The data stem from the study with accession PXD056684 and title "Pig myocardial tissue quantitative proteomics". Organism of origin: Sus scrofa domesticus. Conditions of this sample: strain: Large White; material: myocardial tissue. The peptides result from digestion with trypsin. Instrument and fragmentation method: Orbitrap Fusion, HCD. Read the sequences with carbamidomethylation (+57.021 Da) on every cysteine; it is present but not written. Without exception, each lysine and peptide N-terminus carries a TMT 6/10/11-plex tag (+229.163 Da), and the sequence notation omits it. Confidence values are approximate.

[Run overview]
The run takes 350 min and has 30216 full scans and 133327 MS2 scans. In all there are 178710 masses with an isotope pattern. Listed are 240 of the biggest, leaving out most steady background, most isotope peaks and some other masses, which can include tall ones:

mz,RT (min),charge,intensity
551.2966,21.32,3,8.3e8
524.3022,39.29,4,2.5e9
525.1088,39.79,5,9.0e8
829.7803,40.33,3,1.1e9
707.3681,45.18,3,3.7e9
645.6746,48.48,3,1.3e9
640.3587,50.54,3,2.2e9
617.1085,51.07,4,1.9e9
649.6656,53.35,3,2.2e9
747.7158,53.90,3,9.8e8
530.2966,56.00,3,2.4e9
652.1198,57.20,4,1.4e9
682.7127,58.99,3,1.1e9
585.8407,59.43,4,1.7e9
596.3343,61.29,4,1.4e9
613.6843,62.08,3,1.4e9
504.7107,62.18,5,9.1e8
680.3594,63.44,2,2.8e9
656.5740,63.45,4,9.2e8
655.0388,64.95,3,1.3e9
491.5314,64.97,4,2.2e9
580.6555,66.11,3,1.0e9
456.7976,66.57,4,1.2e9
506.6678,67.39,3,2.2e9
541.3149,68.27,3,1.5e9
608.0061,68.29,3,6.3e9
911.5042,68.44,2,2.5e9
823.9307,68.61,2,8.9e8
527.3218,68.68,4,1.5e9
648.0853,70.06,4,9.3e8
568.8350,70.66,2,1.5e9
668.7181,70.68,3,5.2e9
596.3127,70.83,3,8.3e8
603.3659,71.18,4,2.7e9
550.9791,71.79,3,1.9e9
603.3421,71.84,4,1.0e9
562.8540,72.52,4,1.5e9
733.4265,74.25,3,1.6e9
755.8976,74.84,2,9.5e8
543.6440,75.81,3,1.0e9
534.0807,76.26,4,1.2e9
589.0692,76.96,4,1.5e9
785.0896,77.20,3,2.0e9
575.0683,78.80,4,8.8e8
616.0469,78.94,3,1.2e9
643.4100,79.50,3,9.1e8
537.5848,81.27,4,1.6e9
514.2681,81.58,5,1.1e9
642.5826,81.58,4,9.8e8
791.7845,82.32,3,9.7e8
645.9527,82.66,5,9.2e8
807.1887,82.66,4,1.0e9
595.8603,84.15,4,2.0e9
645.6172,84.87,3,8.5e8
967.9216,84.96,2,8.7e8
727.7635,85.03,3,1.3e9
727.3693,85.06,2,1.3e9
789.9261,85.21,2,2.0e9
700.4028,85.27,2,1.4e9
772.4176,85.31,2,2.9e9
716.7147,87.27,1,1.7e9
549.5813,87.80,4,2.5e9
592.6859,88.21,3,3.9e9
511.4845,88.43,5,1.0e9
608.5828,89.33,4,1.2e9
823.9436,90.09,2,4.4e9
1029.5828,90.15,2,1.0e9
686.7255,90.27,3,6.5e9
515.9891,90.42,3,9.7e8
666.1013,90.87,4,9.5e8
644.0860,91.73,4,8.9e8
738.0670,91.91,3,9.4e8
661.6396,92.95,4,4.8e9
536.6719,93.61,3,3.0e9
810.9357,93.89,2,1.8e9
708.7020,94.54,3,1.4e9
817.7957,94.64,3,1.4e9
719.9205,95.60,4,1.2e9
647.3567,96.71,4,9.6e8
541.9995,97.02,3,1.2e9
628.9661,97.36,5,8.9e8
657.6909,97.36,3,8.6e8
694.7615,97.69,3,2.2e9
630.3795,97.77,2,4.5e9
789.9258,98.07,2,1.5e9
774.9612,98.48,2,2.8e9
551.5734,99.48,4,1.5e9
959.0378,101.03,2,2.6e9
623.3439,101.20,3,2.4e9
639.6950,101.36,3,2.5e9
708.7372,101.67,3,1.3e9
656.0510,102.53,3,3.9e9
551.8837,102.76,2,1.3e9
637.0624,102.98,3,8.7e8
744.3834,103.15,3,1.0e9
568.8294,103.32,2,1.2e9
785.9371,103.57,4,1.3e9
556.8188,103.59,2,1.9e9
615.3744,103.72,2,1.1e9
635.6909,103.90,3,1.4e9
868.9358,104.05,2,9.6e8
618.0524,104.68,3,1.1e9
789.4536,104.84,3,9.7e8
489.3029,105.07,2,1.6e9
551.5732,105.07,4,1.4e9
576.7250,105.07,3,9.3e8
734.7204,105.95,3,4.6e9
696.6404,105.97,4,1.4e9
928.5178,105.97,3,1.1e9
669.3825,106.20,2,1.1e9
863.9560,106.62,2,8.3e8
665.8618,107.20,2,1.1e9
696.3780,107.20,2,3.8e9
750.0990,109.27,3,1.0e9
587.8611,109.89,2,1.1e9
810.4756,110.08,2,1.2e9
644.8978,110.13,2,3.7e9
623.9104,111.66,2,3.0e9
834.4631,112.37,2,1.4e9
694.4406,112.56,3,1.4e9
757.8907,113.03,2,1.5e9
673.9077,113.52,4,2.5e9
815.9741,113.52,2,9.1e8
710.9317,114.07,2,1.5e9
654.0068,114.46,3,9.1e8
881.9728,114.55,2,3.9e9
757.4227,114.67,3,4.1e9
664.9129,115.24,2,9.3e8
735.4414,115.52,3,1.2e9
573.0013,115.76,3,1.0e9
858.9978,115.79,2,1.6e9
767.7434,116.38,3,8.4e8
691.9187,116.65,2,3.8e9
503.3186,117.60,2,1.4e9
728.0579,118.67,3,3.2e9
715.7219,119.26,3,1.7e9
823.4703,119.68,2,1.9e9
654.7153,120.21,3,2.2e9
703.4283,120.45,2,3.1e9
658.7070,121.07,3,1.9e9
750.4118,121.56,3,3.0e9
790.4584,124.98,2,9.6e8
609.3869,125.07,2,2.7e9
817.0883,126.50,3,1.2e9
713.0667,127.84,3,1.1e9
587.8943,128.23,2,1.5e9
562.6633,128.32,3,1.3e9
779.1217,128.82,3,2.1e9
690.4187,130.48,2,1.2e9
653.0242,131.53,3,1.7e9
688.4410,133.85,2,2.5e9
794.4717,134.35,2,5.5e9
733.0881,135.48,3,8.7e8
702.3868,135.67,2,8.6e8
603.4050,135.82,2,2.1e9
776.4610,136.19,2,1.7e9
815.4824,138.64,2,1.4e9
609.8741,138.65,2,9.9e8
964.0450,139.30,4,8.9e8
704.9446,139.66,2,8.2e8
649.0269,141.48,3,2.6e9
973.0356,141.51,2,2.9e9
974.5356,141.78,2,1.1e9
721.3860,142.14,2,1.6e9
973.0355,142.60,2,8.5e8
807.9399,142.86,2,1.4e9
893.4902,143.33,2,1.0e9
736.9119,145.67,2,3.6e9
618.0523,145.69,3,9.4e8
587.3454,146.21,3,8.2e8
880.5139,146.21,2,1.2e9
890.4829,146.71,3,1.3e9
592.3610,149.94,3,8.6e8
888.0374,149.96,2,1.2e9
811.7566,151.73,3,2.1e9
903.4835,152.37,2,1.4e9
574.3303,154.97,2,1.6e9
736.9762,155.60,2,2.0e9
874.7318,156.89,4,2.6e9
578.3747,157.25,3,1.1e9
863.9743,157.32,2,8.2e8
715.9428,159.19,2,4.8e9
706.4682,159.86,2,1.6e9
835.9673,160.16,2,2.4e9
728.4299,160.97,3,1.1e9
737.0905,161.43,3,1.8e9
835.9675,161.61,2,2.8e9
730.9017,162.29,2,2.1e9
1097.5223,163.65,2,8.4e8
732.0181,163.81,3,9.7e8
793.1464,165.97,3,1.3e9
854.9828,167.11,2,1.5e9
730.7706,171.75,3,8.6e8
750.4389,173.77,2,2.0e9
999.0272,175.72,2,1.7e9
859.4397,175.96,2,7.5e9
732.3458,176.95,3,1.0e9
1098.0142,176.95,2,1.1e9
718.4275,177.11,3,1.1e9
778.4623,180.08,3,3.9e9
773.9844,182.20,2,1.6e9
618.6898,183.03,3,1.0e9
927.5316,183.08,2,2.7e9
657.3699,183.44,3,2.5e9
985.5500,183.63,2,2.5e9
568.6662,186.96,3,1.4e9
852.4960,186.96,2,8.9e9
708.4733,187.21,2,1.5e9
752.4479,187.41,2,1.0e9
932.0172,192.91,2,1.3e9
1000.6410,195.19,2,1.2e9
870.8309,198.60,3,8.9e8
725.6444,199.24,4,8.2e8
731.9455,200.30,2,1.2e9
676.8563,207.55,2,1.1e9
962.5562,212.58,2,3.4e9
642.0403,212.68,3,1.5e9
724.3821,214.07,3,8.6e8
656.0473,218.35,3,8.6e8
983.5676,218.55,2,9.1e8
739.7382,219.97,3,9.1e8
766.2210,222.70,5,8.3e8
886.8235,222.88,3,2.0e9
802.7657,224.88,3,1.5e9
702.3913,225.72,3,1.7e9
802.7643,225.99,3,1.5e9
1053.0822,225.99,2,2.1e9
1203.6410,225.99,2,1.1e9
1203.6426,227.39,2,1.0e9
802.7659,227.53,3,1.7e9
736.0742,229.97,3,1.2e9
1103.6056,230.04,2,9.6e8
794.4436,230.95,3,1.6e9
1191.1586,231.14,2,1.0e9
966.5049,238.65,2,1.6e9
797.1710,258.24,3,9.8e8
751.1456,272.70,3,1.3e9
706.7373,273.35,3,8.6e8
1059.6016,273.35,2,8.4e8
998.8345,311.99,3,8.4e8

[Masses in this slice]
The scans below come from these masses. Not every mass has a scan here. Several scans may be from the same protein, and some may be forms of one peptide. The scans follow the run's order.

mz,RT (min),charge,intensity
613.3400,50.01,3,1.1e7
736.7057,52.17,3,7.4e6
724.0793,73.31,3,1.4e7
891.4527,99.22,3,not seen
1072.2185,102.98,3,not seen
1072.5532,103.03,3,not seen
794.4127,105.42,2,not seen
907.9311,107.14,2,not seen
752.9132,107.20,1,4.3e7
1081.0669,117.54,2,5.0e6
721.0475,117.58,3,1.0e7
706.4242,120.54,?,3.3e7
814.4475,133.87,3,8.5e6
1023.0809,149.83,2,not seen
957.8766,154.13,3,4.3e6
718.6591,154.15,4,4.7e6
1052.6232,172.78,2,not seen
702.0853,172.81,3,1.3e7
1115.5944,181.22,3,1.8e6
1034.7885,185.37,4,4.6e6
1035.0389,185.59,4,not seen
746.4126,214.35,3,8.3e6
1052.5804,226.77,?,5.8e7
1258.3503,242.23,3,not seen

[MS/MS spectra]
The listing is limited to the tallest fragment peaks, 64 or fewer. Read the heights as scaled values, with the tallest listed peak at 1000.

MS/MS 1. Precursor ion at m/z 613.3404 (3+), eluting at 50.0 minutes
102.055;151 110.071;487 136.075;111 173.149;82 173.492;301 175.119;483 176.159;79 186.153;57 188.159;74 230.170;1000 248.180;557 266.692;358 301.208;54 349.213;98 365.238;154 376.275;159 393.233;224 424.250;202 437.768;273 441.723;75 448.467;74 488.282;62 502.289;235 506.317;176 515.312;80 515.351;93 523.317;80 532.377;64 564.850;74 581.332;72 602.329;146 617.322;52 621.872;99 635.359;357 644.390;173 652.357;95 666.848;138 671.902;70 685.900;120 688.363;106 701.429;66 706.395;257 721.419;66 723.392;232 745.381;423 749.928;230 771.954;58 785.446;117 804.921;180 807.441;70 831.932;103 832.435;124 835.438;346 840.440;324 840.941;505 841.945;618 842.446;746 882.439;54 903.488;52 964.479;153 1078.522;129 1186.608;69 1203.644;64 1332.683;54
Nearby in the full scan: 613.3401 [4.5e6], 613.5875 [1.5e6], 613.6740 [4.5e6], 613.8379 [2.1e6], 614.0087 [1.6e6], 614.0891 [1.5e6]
Fragment ions: 175.119 (y1 +R), 532.377 (y2 +K), 266.692 (y2^2), 437.768 (y5^2 +NVE), 502.289 (y6^2 +E), 1203.644 (y8 +AE), 602.329 (y8^2), 1332.683 (y9 +E), 666.848 (y9^2), 723.392 (y10^2 +L), 393.233 (b1 +Y), 506.317 (b2 +L), 635.359 (b3 +E), 706.395 (b4 +A), 835.438 (b5 +E), 964.479 (b6 +E), 1078.522 (b7 +N), 515.351 (y2-NH3), 644.390 (y3-NH3), 365.238 (a1), 807.441 (a5), 102.055 (imm. E), 136.075 (imm. Y), 230.170 (tag ion)
Proposed peptides:
1. YLEAEENVEKR	99%
Source protein: Nestin (NES, I3LNY6)

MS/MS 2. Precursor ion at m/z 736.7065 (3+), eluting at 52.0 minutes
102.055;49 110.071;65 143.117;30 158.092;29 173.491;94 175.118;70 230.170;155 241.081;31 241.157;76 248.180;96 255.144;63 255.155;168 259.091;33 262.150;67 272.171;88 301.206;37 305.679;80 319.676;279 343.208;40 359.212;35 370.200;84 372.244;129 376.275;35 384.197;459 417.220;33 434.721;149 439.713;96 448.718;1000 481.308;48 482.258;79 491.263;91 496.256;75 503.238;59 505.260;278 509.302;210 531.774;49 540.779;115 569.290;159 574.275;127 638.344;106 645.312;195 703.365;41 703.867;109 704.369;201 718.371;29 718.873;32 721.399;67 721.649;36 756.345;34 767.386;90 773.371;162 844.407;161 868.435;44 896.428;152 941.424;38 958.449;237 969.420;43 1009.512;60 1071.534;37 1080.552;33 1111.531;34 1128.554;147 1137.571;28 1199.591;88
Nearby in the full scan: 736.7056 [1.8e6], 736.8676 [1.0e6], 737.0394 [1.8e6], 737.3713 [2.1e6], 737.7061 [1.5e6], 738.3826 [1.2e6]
Fragment ions: 175.118 (y1 +R), 272.171 (y2 +P), 343.208 (y3 +A), 503.238 (y4 +C), 574.275 (y5 +A), 645.312 (y6 +A), 773.371 (y7 +Q), 844.407 (y8 +A), 958.449 (y9 +N), 1071.534 (y10 +L), 1128.554 (y11 +G), 1199.591 (y12 +A), 301.206 (b1 +A), 372.244 (b2 +A), 509.302 (b3 +H), 255.155 (b3^2), 638.344 (b4 +E), 319.676 (b4^2), 767.386 (b5 +E), 384.197 (b5^2), 896.428 (b6 +E), 448.718 (b6^2), 1009.512 (b7 +L), 505.260 (b7^2), 1080.552 (b8 +A), 540.779 (b8^2), 1137.571 (b9 +G), 569.290 (b9^2), 718.371 (b12^2 +LNA), 158.092 (y1-NH3), 255.144 (y2-NH3), 756.345 (y7-NH3), 941.424 (y9-NH3), 1111.531 (y11-NH3), 439.713 (b6-H2O^2), 496.256 (b7-H2O^2), 531.774 (b8-H2O^2), 481.308 (a3), 868.435 (a6), 241.081 (int(EE-H2O)), 259.091 (int(EE)), 102.055 (imm. E), 110.071 (imm. H), 230.170 (tag ion), 718.873 (b12^2+i)
Proposed peptides:
1. AAHEEELAGLNAQAACAPR	99%
Source protein: Nestin (NES, I3LNY6)

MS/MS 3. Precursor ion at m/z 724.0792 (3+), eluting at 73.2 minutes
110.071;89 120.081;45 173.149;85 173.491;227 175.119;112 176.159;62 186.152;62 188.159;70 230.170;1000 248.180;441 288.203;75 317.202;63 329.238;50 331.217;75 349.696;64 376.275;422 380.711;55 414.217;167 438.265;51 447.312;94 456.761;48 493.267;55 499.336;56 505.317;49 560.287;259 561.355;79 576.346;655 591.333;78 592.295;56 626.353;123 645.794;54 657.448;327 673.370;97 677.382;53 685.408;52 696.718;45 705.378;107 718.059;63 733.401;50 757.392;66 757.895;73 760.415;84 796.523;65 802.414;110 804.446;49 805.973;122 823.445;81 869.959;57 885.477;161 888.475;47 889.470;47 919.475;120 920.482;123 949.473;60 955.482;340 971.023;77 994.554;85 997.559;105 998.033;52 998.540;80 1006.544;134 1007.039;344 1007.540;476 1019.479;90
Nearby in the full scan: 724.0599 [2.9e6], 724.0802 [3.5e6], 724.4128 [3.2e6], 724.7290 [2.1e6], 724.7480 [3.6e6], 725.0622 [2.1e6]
Fragment ions: 376.275 (y1 +K), 447.312 (y2 +A), 657.448 (y4 +PL), 499.336 (y7^2 +ALR), 805.973 (y12^2), 317.202 (b1 +S), 560.287 (b3 +QD), 673.370 (b4 +I), 802.414 (b5 +E), 757.392 (b11^2), 796.523 (y5-NH3), 889.470 (b14-NH3^2), 230.170 (tag ion), 757.895 (b11^2+i)
Proposed peptides:
1. SQDIENQEALRPLAK	99%
Source protein: Nestin (NES, I3LNY6)
Looks chimeric with: TTCLVDEEEMKK, 3+, precursor 724.06. Ions: 592.295 (b3), 705.378 (b4), 804.446 (b5), 919.475 (b6)

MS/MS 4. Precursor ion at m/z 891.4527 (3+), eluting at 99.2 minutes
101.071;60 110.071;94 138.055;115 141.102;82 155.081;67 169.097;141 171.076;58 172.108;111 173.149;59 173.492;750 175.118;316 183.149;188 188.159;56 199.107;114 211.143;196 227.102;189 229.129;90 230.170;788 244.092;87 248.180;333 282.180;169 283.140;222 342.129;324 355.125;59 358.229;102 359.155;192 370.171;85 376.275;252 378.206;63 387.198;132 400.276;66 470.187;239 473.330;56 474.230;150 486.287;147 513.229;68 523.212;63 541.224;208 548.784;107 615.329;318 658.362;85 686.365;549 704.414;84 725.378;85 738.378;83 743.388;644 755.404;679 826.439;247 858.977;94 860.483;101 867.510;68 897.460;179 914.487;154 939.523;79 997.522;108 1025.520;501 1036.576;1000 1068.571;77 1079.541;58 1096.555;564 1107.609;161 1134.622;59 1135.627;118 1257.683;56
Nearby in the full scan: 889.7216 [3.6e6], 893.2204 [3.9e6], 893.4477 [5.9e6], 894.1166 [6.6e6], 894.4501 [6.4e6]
Fragment ions: 175.118 (y1 +R), 387.198 (y3 +PD), 474.230 (y4 +S), 755.404 (y7 +PAL), 378.206 (y7^2), 826.439 (y8 +A), 939.523 (y9 +L), 1036.576 (y10 +P), 1107.609 (y11 +A), 358.229 (b1 +Q), 486.287 (b2 +Q), 615.329 (b3 +E), 686.365 (b4 +A), 743.388 (b5 +G), 897.460 (b7 +PG), 1025.520 (b8 +Q), 1096.555 (b9 +A), 370.171 (y3-NH3), 738.378 (y7-NH3), 725.378 (b5-H2O), 997.522 (a8), 141.102 (int(AP-CO)), 155.081 (int(GP)), 169.097 (int(AP)), 183.149 (int(PL-CO)), 199.107 (int(PE-CO)), 211.143 (int(PL)), 227.102 (int(PE)), 244.092 (int(DQ)), 282.180 (int(APL)), 283.140 (int(PGQ)), 342.129 (int(PED)), 470.187 (int(PEDQ)), 541.224 (int(PEDQA)), 101.071 (imm. Q), 230.170 (tag ion)
Proposed peptides:
1. QQEAGPGQAPEDQAPLAPALSPDR	99%
Source protein: Nestin (NES, I3LNY6)

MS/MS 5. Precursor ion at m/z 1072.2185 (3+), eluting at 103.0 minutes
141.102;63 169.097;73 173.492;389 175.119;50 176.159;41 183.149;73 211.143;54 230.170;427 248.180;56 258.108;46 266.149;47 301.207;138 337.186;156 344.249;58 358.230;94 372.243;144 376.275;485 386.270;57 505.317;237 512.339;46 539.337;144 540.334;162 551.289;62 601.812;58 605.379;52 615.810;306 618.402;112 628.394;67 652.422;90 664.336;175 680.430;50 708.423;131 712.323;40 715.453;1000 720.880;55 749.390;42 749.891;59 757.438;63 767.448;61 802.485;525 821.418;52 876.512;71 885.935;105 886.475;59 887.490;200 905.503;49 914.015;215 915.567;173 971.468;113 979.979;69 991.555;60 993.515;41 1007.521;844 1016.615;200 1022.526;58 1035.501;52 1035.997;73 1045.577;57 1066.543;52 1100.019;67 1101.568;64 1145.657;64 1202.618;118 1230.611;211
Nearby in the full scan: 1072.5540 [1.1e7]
Fragment ions: 376.275 (y1 +K), 505.317 (y2 +E), 618.402 (y3 +L), 715.453 (y4 +P), 358.230 (y4^2), 802.485 (y5 +S), 915.567 (y6 +L), 1016.615 (y7 +T), 1145.657 (y8 +E), 386.270 (b1 +R), 628.394 (b3 +LE), 757.438 (b4 +E), 886.475 (b5 +E), 1101.568 (b7 +SQ), 551.289 (b7^2), 1230.611 (b8 +E), 615.810 (b8^2), 664.336 (b9^2 +P), 720.880 (b10^2 +L), 749.390 (b11^2 +G), 821.418 (b13^2 +SG), 885.935 (b14^2 +E), 971.468 (b16^2 +GN), 1035.501 (b17^2 +Q), 1100.019 (b18^2 +E), 1202.618 (a8), 1066.543 (parent-NH3^3), 183.149 (int(PL-CO)), 211.143 (int(PL)), 258.108 (int(QE)), 230.170 (tag ion), 749.891 (b11^2+i), 1035.997 (b17^2+i)
Proposed peptides:
1. RLEEESQEPLGSGEGNQETLSPLEK	99%
Source protein: Nestin (NES, I3LNY6)

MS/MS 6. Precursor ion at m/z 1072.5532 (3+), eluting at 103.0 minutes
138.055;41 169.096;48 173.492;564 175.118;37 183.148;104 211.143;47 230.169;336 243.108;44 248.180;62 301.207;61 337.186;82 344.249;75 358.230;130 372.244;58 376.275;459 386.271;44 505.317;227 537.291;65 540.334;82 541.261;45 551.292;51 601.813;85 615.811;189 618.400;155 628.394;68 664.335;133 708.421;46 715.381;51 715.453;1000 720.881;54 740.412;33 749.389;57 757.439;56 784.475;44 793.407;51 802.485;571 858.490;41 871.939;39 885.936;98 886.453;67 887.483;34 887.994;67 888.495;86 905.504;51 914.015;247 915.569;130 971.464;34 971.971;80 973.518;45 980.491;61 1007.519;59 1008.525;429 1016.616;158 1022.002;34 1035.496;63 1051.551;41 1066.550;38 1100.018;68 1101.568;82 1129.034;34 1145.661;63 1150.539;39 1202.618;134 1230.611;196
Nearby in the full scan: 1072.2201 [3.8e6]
Fragment ions: 376.275 (y1 +K), 505.317 (y2 +E), 618.400 (y3 +L), 715.453 (y4 +P), 358.230 (y4^2), 802.485 (y5 +S), 915.569 (y6 +L), 1016.616 (y7 +T), 1145.661 (y8 +E), 386.271 (b1 +R), 628.394 (b3 +LE), 757.439 (b4 +E), 973.518 (b6 +ES), 1101.568 (b7 +Q), 551.292 (b7^2), 1230.611 (b8 +E), 615.811 (b8^2), 664.335 (b9^2 +P), 720.881 (b10^2 +L), 749.389 (b11^2 +G), 885.936 (b14^2 +SGE), 971.464 (b16^2 +GN), 1035.496 (b17^2 +Q), 1100.018 (b18^2 +E), 1150.539 (b19^2 +T), 784.475 (y5-H2O), 740.412 (b4-NH3), 1202.618 (a8), 1066.550 (parent-NH3^3), 183.148 (int(PL-CO)), 211.143 (int(PL)), 243.108 (int(NQ)), 541.261 (int(PLGSGE)), 230.169 (tag ion), 971.971 (b16^2+i)
Proposed peptides:
1. RLEEESQEPLGSGEGNQETLSPLEK picked at isotope +1	99%
Source protein: Nestin (NES, I3LNY6)

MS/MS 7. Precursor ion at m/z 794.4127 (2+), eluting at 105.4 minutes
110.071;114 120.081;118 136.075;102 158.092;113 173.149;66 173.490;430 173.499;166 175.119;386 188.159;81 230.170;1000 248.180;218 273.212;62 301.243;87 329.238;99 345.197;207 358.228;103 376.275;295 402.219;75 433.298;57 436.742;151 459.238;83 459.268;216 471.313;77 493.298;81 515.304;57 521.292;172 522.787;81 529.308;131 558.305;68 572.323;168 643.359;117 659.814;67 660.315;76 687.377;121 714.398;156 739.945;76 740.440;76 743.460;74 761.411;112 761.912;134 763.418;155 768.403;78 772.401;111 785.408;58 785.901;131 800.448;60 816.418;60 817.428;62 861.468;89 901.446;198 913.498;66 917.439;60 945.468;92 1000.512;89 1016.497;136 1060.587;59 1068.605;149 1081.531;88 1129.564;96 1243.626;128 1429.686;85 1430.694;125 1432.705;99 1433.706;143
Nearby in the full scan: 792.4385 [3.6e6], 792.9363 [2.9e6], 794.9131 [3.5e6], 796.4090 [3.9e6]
Fragment ions: 175.119 (y1 +R), 459.268 (y5), 687.377 (y7 +VE), 816.418 (y8 +E), 945.468 (y9 +E), 1016.497 (y10 +A), 1243.626 (y12 +NL), 345.197 (b1 +D), 459.238 (b2 +N), 572.323 (b3 +L), 643.359 (b4 +A), 772.401 (b5 +E), 901.446 (b6 +E), 1000.512 (b7 +V), 1129.564 (b8 +E), 158.092 (y1-NH3), 785.408 (parent-H2O^2), 785.901 (parent-NH3^2), 230.170 (tag ion), 817.428 (y8+i)
Proposed peptides:
1. DNLAEEVEGVAGR	99%
Source protein: Nestin (NES, I3LNY6)
Looks chimeric with: GAYPLSIEPTGVR, 2+, precursor 794.95. Ions: 358.228 (b2), 521.292 (b3), 529.308 (y5), 1060.587 (b8), 1068.605 (y10)

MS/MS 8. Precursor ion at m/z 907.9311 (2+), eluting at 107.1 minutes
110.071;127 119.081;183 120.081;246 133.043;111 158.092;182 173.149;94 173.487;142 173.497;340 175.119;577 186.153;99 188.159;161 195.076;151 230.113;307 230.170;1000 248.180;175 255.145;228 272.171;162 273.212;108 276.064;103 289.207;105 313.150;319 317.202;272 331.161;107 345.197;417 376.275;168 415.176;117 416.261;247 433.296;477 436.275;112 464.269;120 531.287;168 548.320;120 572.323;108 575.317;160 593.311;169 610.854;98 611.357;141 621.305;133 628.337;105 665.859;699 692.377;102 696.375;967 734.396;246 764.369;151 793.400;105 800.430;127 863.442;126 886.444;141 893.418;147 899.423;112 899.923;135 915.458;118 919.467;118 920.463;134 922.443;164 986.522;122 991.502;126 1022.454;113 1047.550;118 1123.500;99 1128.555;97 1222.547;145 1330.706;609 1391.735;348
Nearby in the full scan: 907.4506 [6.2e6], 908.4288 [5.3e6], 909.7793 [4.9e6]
Fragment ions: 175.119 (y1 +R), 272.171 (y2 +P), 793.400 (y6), 922.443 (y7 +E), 1222.547 (y10 +GNE), 317.202 (b1 +S), 464.269 (b2 +F), 593.311 (b3 +E), 764.369 (b5 +GN), 893.418 (b6 +E), 1022.454 (b7 +E), 1123.500 (b8 +T), 158.092 (y1-NH3), 255.145 (y2-NH3), 415.176 (y3-NH3), 289.207 (a1), 436.275 (a2), 899.423 (parent-NH3^2), 120.081 (imm. F), 133.043 (imm. C(cam)), 230.170 (tag ion), 899.923 (parent-NH3^2+i)
Proposed peptides:
1. SFEGNEETFLCPR	99%
Source protein: Nestin (NES, I3LNY6)

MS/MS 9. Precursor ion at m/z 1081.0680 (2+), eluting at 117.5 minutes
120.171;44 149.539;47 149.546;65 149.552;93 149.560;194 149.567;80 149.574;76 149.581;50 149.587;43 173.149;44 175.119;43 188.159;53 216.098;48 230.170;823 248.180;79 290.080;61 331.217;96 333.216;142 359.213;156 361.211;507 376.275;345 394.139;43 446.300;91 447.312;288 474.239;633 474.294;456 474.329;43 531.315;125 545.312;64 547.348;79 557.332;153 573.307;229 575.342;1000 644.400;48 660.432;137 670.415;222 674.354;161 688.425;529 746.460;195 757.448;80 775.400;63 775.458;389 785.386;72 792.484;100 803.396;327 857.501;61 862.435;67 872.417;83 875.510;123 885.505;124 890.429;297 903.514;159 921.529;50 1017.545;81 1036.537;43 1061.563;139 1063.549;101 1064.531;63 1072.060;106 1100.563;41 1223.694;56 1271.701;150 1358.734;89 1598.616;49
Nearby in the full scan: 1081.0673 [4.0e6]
Fragment ions: 376.275 (y1 +K), 447.312 (y2 +A), 746.460 (y5 +GLE), 875.510 (y6 +E), 1061.563 (y8 +GE), 1271.701 (y10 +PL), 1358.734 (y11 +S), 359.213 (b1 +E), 474.239 (b2 +D), 573.307 (b3 +V), 674.354 (b4 +T), 803.396 (b5 +E), 890.429 (b6 +S), 1100.563 (b8 +PL), 785.386 (b5-H2O), 872.417 (b6-H2O), 331.217 (a1), 545.312 (a3), 775.400 (a5), 862.435 (a6), 1072.060 (parent-H2O^2), 230.170 (tag ion)
Proposed peptides:
1. EDVTESPLGEEGLEAK	99%
Source protein: Nestin (NES, I3LNY6)

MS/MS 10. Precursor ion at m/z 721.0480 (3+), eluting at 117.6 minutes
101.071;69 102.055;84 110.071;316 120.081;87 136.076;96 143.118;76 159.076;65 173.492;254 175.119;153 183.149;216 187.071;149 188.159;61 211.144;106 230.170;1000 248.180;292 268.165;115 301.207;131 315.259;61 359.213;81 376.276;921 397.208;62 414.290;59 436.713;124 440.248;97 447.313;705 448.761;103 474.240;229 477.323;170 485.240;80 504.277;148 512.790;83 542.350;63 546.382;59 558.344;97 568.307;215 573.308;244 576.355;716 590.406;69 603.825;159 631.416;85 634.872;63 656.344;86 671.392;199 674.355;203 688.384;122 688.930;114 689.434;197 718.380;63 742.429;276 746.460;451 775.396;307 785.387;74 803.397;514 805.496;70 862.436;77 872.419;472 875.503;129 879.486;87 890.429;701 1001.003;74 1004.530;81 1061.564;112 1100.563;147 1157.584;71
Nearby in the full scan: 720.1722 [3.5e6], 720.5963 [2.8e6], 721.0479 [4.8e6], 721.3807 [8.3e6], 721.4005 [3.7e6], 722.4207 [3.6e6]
Same neutral mass as scan 9, in a different charge state and at about the same time. Shared peaks include scan 9's b5, b6, b8, y1, y2, y5, y6 and y8.
Fragment ions: 376.276 (y1 +K), 447.313 (y2 +A), 576.355 (y3 +E), 689.434 (y4 +L), 746.460 (y5 +G), 875.503 (y6 +E), 1061.564 (y8 +GE), 359.213 (b1 +E), 474.240 (b2 +D), 573.308 (b3 +V), 674.355 (b4 +T), 803.397 (b5 +E), 890.429 (b6 +S), 1100.563 (b8 +PL), 1157.584 (b9 +G), 558.344 (y3-H2O), 656.344 (b4-H2O), 785.387 (b5-H2O), 872.419 (b6-H2O), 862.436 (a6), 159.076 (int(GE-CO)), 183.149 (int(PL-CO)), 187.071 (int(GE)), 211.144 (int(PL)), 268.165 (int(PLG)), 397.208 (int(PLGE)), 102.055 (imm. E), 230.170 (tag ion)
Proposed peptides:
1. EDVTESPLGEEGLEAK	99%
Source protein: Nestin (NES, I3LNY6)

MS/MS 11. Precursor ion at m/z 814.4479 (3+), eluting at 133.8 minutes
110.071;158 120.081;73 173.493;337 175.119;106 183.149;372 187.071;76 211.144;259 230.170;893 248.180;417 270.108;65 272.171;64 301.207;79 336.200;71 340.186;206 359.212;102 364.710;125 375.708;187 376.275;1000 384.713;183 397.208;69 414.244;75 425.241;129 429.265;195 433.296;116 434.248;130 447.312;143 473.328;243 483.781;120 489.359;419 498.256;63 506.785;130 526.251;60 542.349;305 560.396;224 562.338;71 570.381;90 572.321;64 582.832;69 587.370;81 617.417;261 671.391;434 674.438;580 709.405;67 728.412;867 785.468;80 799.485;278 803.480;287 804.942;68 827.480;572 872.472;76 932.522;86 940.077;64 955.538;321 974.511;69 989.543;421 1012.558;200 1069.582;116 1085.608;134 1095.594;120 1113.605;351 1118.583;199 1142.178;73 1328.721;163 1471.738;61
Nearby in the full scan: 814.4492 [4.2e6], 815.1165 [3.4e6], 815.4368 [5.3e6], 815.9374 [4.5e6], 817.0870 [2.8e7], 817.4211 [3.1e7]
Fragment ions: 376.275 (y1 +K), 489.359 (y2 +L), 560.396 (y3 +A), 617.417 (y4 +G), 674.438 (y5 +G), 803.480 (y6 +E), 932.522 (y7 +E), 989.543 (y8 +G), 1118.583 (y9 +E), 1328.721 (y11 +PL), 301.207 (b1 +A), 429.265 (b3 +GA), 542.349 (b4 +L), 671.391 (b5 +E), 728.412 (b6 +G), 827.480 (b7 +V), 955.538 (b8 +Q), 1012.558 (b9 +G), 1113.605 (b10 +T), 785.468 (y6-H2O), 1095.594 (b10-H2O), 799.485 (a7), 1085.608 (a10), 183.149 (int(PL-CO)), 187.071 (int(EG)), 211.144 (int(PL)), 340.186 (int(PLE)), 397.208 (int(PLEG)), 526.251 (int(PLEGE)), 230.170 (tag ion)
Proposed peptides:
1. AGALEGVQGTPLEGEEGGALK	99%
Source protein: Nestin (NES, I3LNY6)

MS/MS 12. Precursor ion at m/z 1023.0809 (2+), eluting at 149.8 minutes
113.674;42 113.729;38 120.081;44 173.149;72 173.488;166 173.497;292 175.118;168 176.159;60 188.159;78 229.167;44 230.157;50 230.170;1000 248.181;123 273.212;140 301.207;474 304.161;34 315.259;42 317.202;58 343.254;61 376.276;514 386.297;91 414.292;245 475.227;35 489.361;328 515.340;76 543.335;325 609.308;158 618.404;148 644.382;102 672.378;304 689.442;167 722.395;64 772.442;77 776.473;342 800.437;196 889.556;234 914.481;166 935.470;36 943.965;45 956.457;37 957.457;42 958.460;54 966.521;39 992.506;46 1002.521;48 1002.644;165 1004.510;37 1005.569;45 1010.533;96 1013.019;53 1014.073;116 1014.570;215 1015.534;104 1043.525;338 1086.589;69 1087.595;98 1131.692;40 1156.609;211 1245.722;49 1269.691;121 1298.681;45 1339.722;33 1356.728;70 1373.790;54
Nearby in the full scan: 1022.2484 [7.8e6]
Fragment ions: 376.276 (y1 +K), 489.361 (y2 +L), 618.404 (y3 +E), 689.442 (y4 +A), 776.473 (y5 +S), 889.556 (y6 +L), 1002.644 (y7 +L), 1131.692 (y8 +E), 1245.722 (y9 +N), 1373.790 (y10 +Q), 301.207 (b1 +A), 414.292 (b2 +L), 543.335 (b3 +E), 672.378 (b4 +E), 800.437 (b5 +Q), 914.481 (b6 +N), 1043.525 (b7 +E), 1156.609 (b8 +L), 1269.691 (b9 +L), 1356.728 (b10 +S), 273.212 (a1), 386.297 (a2), 515.340 (a3), 644.382 (a4), 772.442 (a5), 1015.534 (a7), 1014.073 (parent-H2O^2), 1014.570 (parent-NH3^2), 230.170 (tag ion)
Proposed peptides:
1. ALEEQNELLSAELK	99%
Source protein: Nestin (NES, I3LNY6)

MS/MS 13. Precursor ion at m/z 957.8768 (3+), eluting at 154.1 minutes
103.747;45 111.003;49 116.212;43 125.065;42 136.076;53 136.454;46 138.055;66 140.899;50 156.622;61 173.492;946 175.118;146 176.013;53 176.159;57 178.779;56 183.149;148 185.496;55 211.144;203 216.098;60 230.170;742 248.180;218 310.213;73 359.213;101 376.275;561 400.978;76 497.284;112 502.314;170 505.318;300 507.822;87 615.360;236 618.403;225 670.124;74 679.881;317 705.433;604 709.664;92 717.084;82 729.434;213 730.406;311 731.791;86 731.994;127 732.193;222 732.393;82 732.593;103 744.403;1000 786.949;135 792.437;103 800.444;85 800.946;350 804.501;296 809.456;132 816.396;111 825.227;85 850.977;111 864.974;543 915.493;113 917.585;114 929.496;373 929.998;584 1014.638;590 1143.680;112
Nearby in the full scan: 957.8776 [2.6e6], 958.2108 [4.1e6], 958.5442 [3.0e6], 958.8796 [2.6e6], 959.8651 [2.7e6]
Fragment ions: 376.275 (y1 +K), 505.318 (y2 +E), 618.403 (y3 +L), 705.433 (y4 +S), 804.501 (y5 +V), 917.585 (y6 +L), 1014.638 (y7 +P), 507.822 (y7^2), 1143.680 (y8 +E), 359.213 (b1 +E), 502.314 (b5^2), 615.360 (b7^2 +PE), 679.881 (b8^2 +E), 744.403 (b9^2 +E), 800.946 (b10^2 +I), 864.974 (b11^2 +Q), 929.496 (b12^2 +E), 792.437 (b10-NH3^2), 183.149 (int(PL-CO)), 211.144 (int(PL)), 310.213 (int(PLV)), 230.170 (tag ion), 929.998 (b12^2+i)
Proposed peptides:
1. ESLKSPEEEIQEPLVSLEK	99%
Source protein: Nestin (NES, I3LNY6)

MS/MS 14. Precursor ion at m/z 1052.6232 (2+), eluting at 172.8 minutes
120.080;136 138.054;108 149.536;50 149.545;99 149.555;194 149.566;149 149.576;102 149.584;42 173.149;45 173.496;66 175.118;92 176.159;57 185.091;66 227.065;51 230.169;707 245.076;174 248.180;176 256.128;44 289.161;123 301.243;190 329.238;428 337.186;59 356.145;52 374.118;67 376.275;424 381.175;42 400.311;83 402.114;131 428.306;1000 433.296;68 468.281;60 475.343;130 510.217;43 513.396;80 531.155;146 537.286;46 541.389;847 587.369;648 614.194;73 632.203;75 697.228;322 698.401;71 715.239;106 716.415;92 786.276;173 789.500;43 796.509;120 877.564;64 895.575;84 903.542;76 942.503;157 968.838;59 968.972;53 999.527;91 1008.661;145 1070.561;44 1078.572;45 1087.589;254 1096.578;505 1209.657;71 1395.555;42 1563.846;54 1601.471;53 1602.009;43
Fragment ions: 376.275 (y1 +K), 433.296 (y2 +G), 587.369 (y4 +PG), 716.415 (y5 +E), 942.503 (y7 +PE), 999.527 (y8 +G), 1096.578 (y9 +P), 1209.657 (y10 +L), 1563.846 (y14), 329.238 (b1 +V), 428.306 (b2 +V), 541.389 (b3 +I), 796.509 (b6 +PAS), 895.575 (b7 +V), 1008.661 (b8 +L), 1078.572 (y9-H2O), 877.564 (b7-H2O), 301.243 (a1), 400.311 (a2), 513.396 (a3), 256.128 (int(PAS)), 356.145 (int(PEE)), 381.175 (int(PGPE)), 468.281 (int(PASVL)), 510.217 (int(PGPEE)), 230.169 (tag ion)
Proposed peptides:
1. VVIPASVLPGPEEPGGK	99%
Source protein: Nestin (NES, I3LNY6)

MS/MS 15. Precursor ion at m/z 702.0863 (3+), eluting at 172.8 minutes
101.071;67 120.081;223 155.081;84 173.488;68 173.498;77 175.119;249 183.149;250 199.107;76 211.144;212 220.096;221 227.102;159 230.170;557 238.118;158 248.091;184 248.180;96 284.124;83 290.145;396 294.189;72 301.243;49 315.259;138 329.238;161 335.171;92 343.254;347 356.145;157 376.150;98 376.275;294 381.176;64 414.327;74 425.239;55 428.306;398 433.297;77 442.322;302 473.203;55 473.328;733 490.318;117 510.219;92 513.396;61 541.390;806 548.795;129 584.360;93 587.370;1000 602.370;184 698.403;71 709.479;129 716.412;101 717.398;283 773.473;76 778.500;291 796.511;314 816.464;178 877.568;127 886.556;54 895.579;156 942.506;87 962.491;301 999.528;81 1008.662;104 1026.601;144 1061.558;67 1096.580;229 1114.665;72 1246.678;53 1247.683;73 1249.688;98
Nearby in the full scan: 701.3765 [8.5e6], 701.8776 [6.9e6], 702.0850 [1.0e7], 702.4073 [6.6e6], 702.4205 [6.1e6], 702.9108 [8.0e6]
Same neutral mass as scan 14, in a different charge state and at about the same time. Shared peaks include that scan's b8, y1, y2, y4, y5, y7, y8 and y9.
Fragment ions: 376.275 (y1 +K), 433.297 (y2 +G), 490.318 (y3 +G), 587.370 (y4 +P), 294.189 (y4^2), 716.412 (y5 +E), 942.506 (y7 +PE), 999.528 (y8 +G), 1096.580 (y9 +P), 548.795 (y9^2), 329.238 (b1 +V), 428.306 (b2 +V), 541.390 (b3 +I), 709.479 (b5 +PA), 796.511 (b6 +S), 895.579 (b7 +V), 1008.662 (b8 +L), 698.403 (y5-H2O), 778.500 (b6-H2O), 877.568 (b7-H2O), 301.243 (a1), 513.396 (a3), 155.081 (int(PG)), 183.149 (int(IP-CO)), 199.107 (int(PE-CO)), 211.144 (int(IP)), 227.102 (int(PE)), 284.124 (int(GPE)), 356.145 (int(PEE)), 381.176 (int(PGPE)), 510.219 (int(PGPEE)), 230.170 (tag ion)
Proposed peptides:
1. VVIPASVLPGPEEPGGK	99%
Source protein: Nestin (NES, I3LNY6)

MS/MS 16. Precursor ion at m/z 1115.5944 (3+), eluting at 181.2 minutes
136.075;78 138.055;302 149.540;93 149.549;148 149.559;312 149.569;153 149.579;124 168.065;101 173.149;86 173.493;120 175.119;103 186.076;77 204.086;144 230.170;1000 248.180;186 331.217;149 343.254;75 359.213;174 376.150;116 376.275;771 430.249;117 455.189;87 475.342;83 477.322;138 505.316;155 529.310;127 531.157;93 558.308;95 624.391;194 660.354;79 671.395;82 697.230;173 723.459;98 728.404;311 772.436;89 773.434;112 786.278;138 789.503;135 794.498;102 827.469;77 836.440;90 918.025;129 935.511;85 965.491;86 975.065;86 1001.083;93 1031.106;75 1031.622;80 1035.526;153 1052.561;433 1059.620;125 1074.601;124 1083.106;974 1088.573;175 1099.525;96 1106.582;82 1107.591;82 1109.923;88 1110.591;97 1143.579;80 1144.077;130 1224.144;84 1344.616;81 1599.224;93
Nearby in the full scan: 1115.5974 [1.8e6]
Fragment ions: 376.275 (y1 +K), 505.316 (y2 +E), 1059.620 (y7), 1001.083 (y13^2), 359.213 (b1 +E), 430.249 (b2 +A), 558.308 (b3 +Q), 1344.616 (b10), 965.491 (b13^2 +VKE), 1143.579 (b16^2 +IQD), 331.217 (a1), 1109.923 (parent-NH3^3), 230.170 (tag ion), 1144.077 (b16^2+i)
Proposed peptides:
1. EAQQEEGDLDVKEIQDAQELLEK	90%
Source protein: Nestin (NES, I3LNY6)

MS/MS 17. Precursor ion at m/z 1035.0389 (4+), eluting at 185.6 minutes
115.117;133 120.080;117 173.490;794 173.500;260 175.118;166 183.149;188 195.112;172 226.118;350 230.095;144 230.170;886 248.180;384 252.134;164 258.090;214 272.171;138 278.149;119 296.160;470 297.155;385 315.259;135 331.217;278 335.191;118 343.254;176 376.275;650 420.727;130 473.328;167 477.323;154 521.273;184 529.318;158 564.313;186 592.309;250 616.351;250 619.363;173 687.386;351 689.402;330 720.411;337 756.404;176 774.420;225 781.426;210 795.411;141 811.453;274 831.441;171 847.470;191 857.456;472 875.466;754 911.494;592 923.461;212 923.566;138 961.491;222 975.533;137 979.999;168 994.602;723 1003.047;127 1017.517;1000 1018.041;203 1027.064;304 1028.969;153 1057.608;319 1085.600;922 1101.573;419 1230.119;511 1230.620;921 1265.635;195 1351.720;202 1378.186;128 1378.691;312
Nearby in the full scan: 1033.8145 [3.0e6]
Fragment ions: 175.118 (y1 +R), 272.171 (y2 +P), 923.566 (y8), 994.602 (y9 +A), 811.453 (y14^2), 911.494 (y16^2 +AE), 1101.573 (y20^2), 1230.119 (y22^2 +PC), 1265.635 (y23^2 +A), 1378.186 (y25^2 +PQ), 331.217 (b1 +T), 529.318 (b3 +PT), 616.351 (b4 +S), 687.386 (b5 +A), 774.420 (b6 +S), 875.466 (b7 +T), 1085.600 (b9 +PI), 756.404 (b6-H2O), 857.456 (b7-H2O), 847.470 (a7), 1057.608 (a9), 195.112 (int(PP)), 226.118 (int(PQ)), 230.095 (int(PC-CO)), 258.090 (int(PC)), 278.149 (int(PPT-H2O)), 296.160 (int(PPT)), 297.155 (int(PQA)), 521.273 (int(PPTPQ)), 592.309 (int(PPTPQA)), 230.170 (tag ion), 1230.620 (y22^2+i), 1378.691 (y25^2+i)
Proposed peptides:
1. TPTSASTPIPPTPQAPCPAPDAEIRDQDAPLSLLQPR picked at isotope +2	98%
Source protein: Nestin (NES, I3LNY6)

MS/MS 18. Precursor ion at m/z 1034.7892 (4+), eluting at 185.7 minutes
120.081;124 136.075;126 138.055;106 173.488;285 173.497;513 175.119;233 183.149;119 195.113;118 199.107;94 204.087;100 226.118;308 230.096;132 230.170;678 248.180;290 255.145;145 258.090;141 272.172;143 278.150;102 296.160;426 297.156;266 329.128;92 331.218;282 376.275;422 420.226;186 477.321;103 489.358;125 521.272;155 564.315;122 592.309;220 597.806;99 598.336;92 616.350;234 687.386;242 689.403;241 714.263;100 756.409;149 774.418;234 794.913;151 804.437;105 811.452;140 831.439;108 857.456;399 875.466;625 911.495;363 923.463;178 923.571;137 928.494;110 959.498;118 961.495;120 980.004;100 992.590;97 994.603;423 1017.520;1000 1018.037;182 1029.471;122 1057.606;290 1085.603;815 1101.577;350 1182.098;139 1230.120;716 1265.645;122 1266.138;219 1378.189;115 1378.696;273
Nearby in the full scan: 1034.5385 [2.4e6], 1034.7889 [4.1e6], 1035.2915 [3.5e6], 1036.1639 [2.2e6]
Fragment ions: 175.119 (y1 +R), 272.172 (y2 +P), 923.571 (y8), 994.603 (y9 +A), 811.452 (y14^2), 911.495 (y16^2 +AE), 1101.577 (y20^2), 1230.120 (y22^2 +PC), 1265.645 (y23^2 +A), 1378.189 (y25^2 +PQ), 331.218 (b1 +T), 616.350 (b4 +PTS), 687.386 (b5 +A), 774.418 (b6 +S), 875.466 (b7 +T), 1085.603 (b9 +PI), 255.145 (y2-NH3), 598.336 (b4-H2O), 756.409 (b6-H2O), 857.456 (b7-H2O), 1057.606 (a9), 195.113 (int(PP)), 199.107 (int(PT)), 226.118 (int(PQ)), 230.096 (int(PC-CO)), 258.090 (int(PC)), 278.150 (int(PPT-H2O)), 296.160 (int(PPT)), 297.156 (int(PQA)), 329.128 (int(APC)), 521.272 (int(PPTPQ)), 592.309 (int(PPTPQA)), 230.170 (tag ion), 1266.138 (y23^2+i), 1378.696 (y25^2+i)
Proposed peptides:
1. TPTSASTPIPPTPQAPCPAPDAEIRDQDAPLSLLQPR picked at isotope +1	90%
Source protein: Nestin (NES, I3LNY6)

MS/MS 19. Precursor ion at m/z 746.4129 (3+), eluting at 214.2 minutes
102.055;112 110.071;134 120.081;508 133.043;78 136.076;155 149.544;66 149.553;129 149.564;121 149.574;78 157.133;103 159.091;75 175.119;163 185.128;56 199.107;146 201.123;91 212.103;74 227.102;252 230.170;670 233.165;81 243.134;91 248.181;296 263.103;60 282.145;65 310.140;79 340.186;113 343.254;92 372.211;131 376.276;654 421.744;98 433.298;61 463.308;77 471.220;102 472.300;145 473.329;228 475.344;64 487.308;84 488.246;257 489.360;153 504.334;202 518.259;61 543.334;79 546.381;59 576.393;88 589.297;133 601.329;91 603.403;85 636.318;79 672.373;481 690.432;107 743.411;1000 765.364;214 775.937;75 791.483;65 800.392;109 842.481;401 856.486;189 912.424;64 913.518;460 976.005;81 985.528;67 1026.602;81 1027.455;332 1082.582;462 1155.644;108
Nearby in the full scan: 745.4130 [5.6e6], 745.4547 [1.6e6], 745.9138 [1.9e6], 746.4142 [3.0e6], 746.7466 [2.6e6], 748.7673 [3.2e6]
Fragment ions: 175.119 (y1 +R), 488.246 (y4 +PSE), 601.329 (y5 +L), 856.486 (y8 +LAA), 985.528 (y9 +E), 1082.582 (y10 +P), 472.300 (b2 +EL), 543.334 (b3 +A), 672.373 (b4 +E), 743.411 (b5 +A), 842.481 (b6 +V), 913.518 (b7 +A), 1026.602 (b8 +L), 1155.644 (b9 +E), 471.220 (y4-NH3), 340.186 (int(LEP)), 102.055 (imm. E), 230.170 (tag ion)
Proposed peptides:
1. ELAEAVALEPELAALPSER	95%
Source protein: Nestin (NES, I3LNY6)

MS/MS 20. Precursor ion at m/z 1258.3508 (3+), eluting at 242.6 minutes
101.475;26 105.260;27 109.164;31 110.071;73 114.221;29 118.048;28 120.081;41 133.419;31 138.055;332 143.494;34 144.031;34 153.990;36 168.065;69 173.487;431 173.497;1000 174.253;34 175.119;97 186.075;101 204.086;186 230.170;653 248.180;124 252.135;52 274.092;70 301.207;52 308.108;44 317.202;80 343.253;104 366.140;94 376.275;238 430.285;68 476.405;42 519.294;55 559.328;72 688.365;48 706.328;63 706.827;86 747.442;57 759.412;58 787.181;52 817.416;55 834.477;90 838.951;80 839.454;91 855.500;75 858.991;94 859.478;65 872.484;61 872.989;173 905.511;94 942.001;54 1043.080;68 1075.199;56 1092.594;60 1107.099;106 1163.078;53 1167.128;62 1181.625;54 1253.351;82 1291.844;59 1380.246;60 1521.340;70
Fragment ions: 376.275 (y1 +K), 747.442 (y4 +LEE), 834.477 (y5 +S), 905.511 (y6 +A), 317.202 (b1 +S), 430.285 (b2 +L), 559.328 (b3 +E), 688.365 (b4 +E), 817.416 (b5 +E), 872.989 (b11^2), 1107.099 (b15^2), 230.170 (tag ion)
Proposed peptides:
1. SLEEENLETLKPLEEGNQELLASLEEK picked at isotope +1	90%
Source protein: Nestin (NES, I3LNY6)

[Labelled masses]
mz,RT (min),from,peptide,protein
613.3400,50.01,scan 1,YLEAEENVEKR,NES
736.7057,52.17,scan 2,AAHEEELAGLNAQAACAPR,NES
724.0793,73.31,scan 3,SQDIENQEALRPLAK,NES
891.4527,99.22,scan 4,QQEAGPGQAPEDQAPLAPALSPDR,NES
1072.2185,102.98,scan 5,RLEEESQEPLGSGEGNQETLSPLEK,NES
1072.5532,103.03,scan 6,RLEEESQEPLGSGEGNQETLSPLEK picked at isotope +1,NES
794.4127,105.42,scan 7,DNLAEEVEGVAGR,NES
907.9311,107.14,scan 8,SFEGNEETFLCPR,NES
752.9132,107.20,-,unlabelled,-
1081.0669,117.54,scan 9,EDVTESPLGEEGLEAK,NES
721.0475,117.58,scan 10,EDVTESPLGEEGLEAK,NES
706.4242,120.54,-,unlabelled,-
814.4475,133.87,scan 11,AGALEGVQGTPLEGEEGGALK,NES
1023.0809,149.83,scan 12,ALEEQNELLSAELK,NES
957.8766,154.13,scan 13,ESLKSPEEEIQEPLVSLEK,NES
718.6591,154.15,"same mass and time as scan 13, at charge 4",ESLKSPEEEIQEPLVSLEK,NES
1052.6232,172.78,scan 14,VVIPASVLPGPEEPGGK,NES
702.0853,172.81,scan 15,VVIPASVLPGPEEPGGK,NES
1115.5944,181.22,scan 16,EAQQEEGDLDVKEIQDAQELLEK,NES
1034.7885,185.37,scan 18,TPTSASTPIPPTPQAPCPAPDAEIRDQDAPLSLLQPR picked at isotope +1,NES
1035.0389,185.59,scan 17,TPTSASTPIPPTPQAPCPAPDAEIRDQDAPLSLLQPR picked at isotope +2,NES
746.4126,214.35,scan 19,ELAEAVALEPELAALPSER,NES
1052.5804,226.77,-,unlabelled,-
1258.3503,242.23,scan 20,SLEEENLETLKPLEEGNQELLASLEEK picked at isotope +1,NES

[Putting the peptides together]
- Scans 1, 2, 3, 4, 5, 6, 7, 8, 9, 10, 11, 12, 13, 14, 15, 16, 17, 18, 19 and 20: 16 peptides of Nestin (NES, I3LNY6). These scans cover residues 150-163, 204-216, 264-282, 504-540, 556-596, 644-685, 704-730, 770-782, 819-833, 1002-1026, 1056-1066, 1257-1272, 1283-1301 and 1711-1731 of its 1764 residues.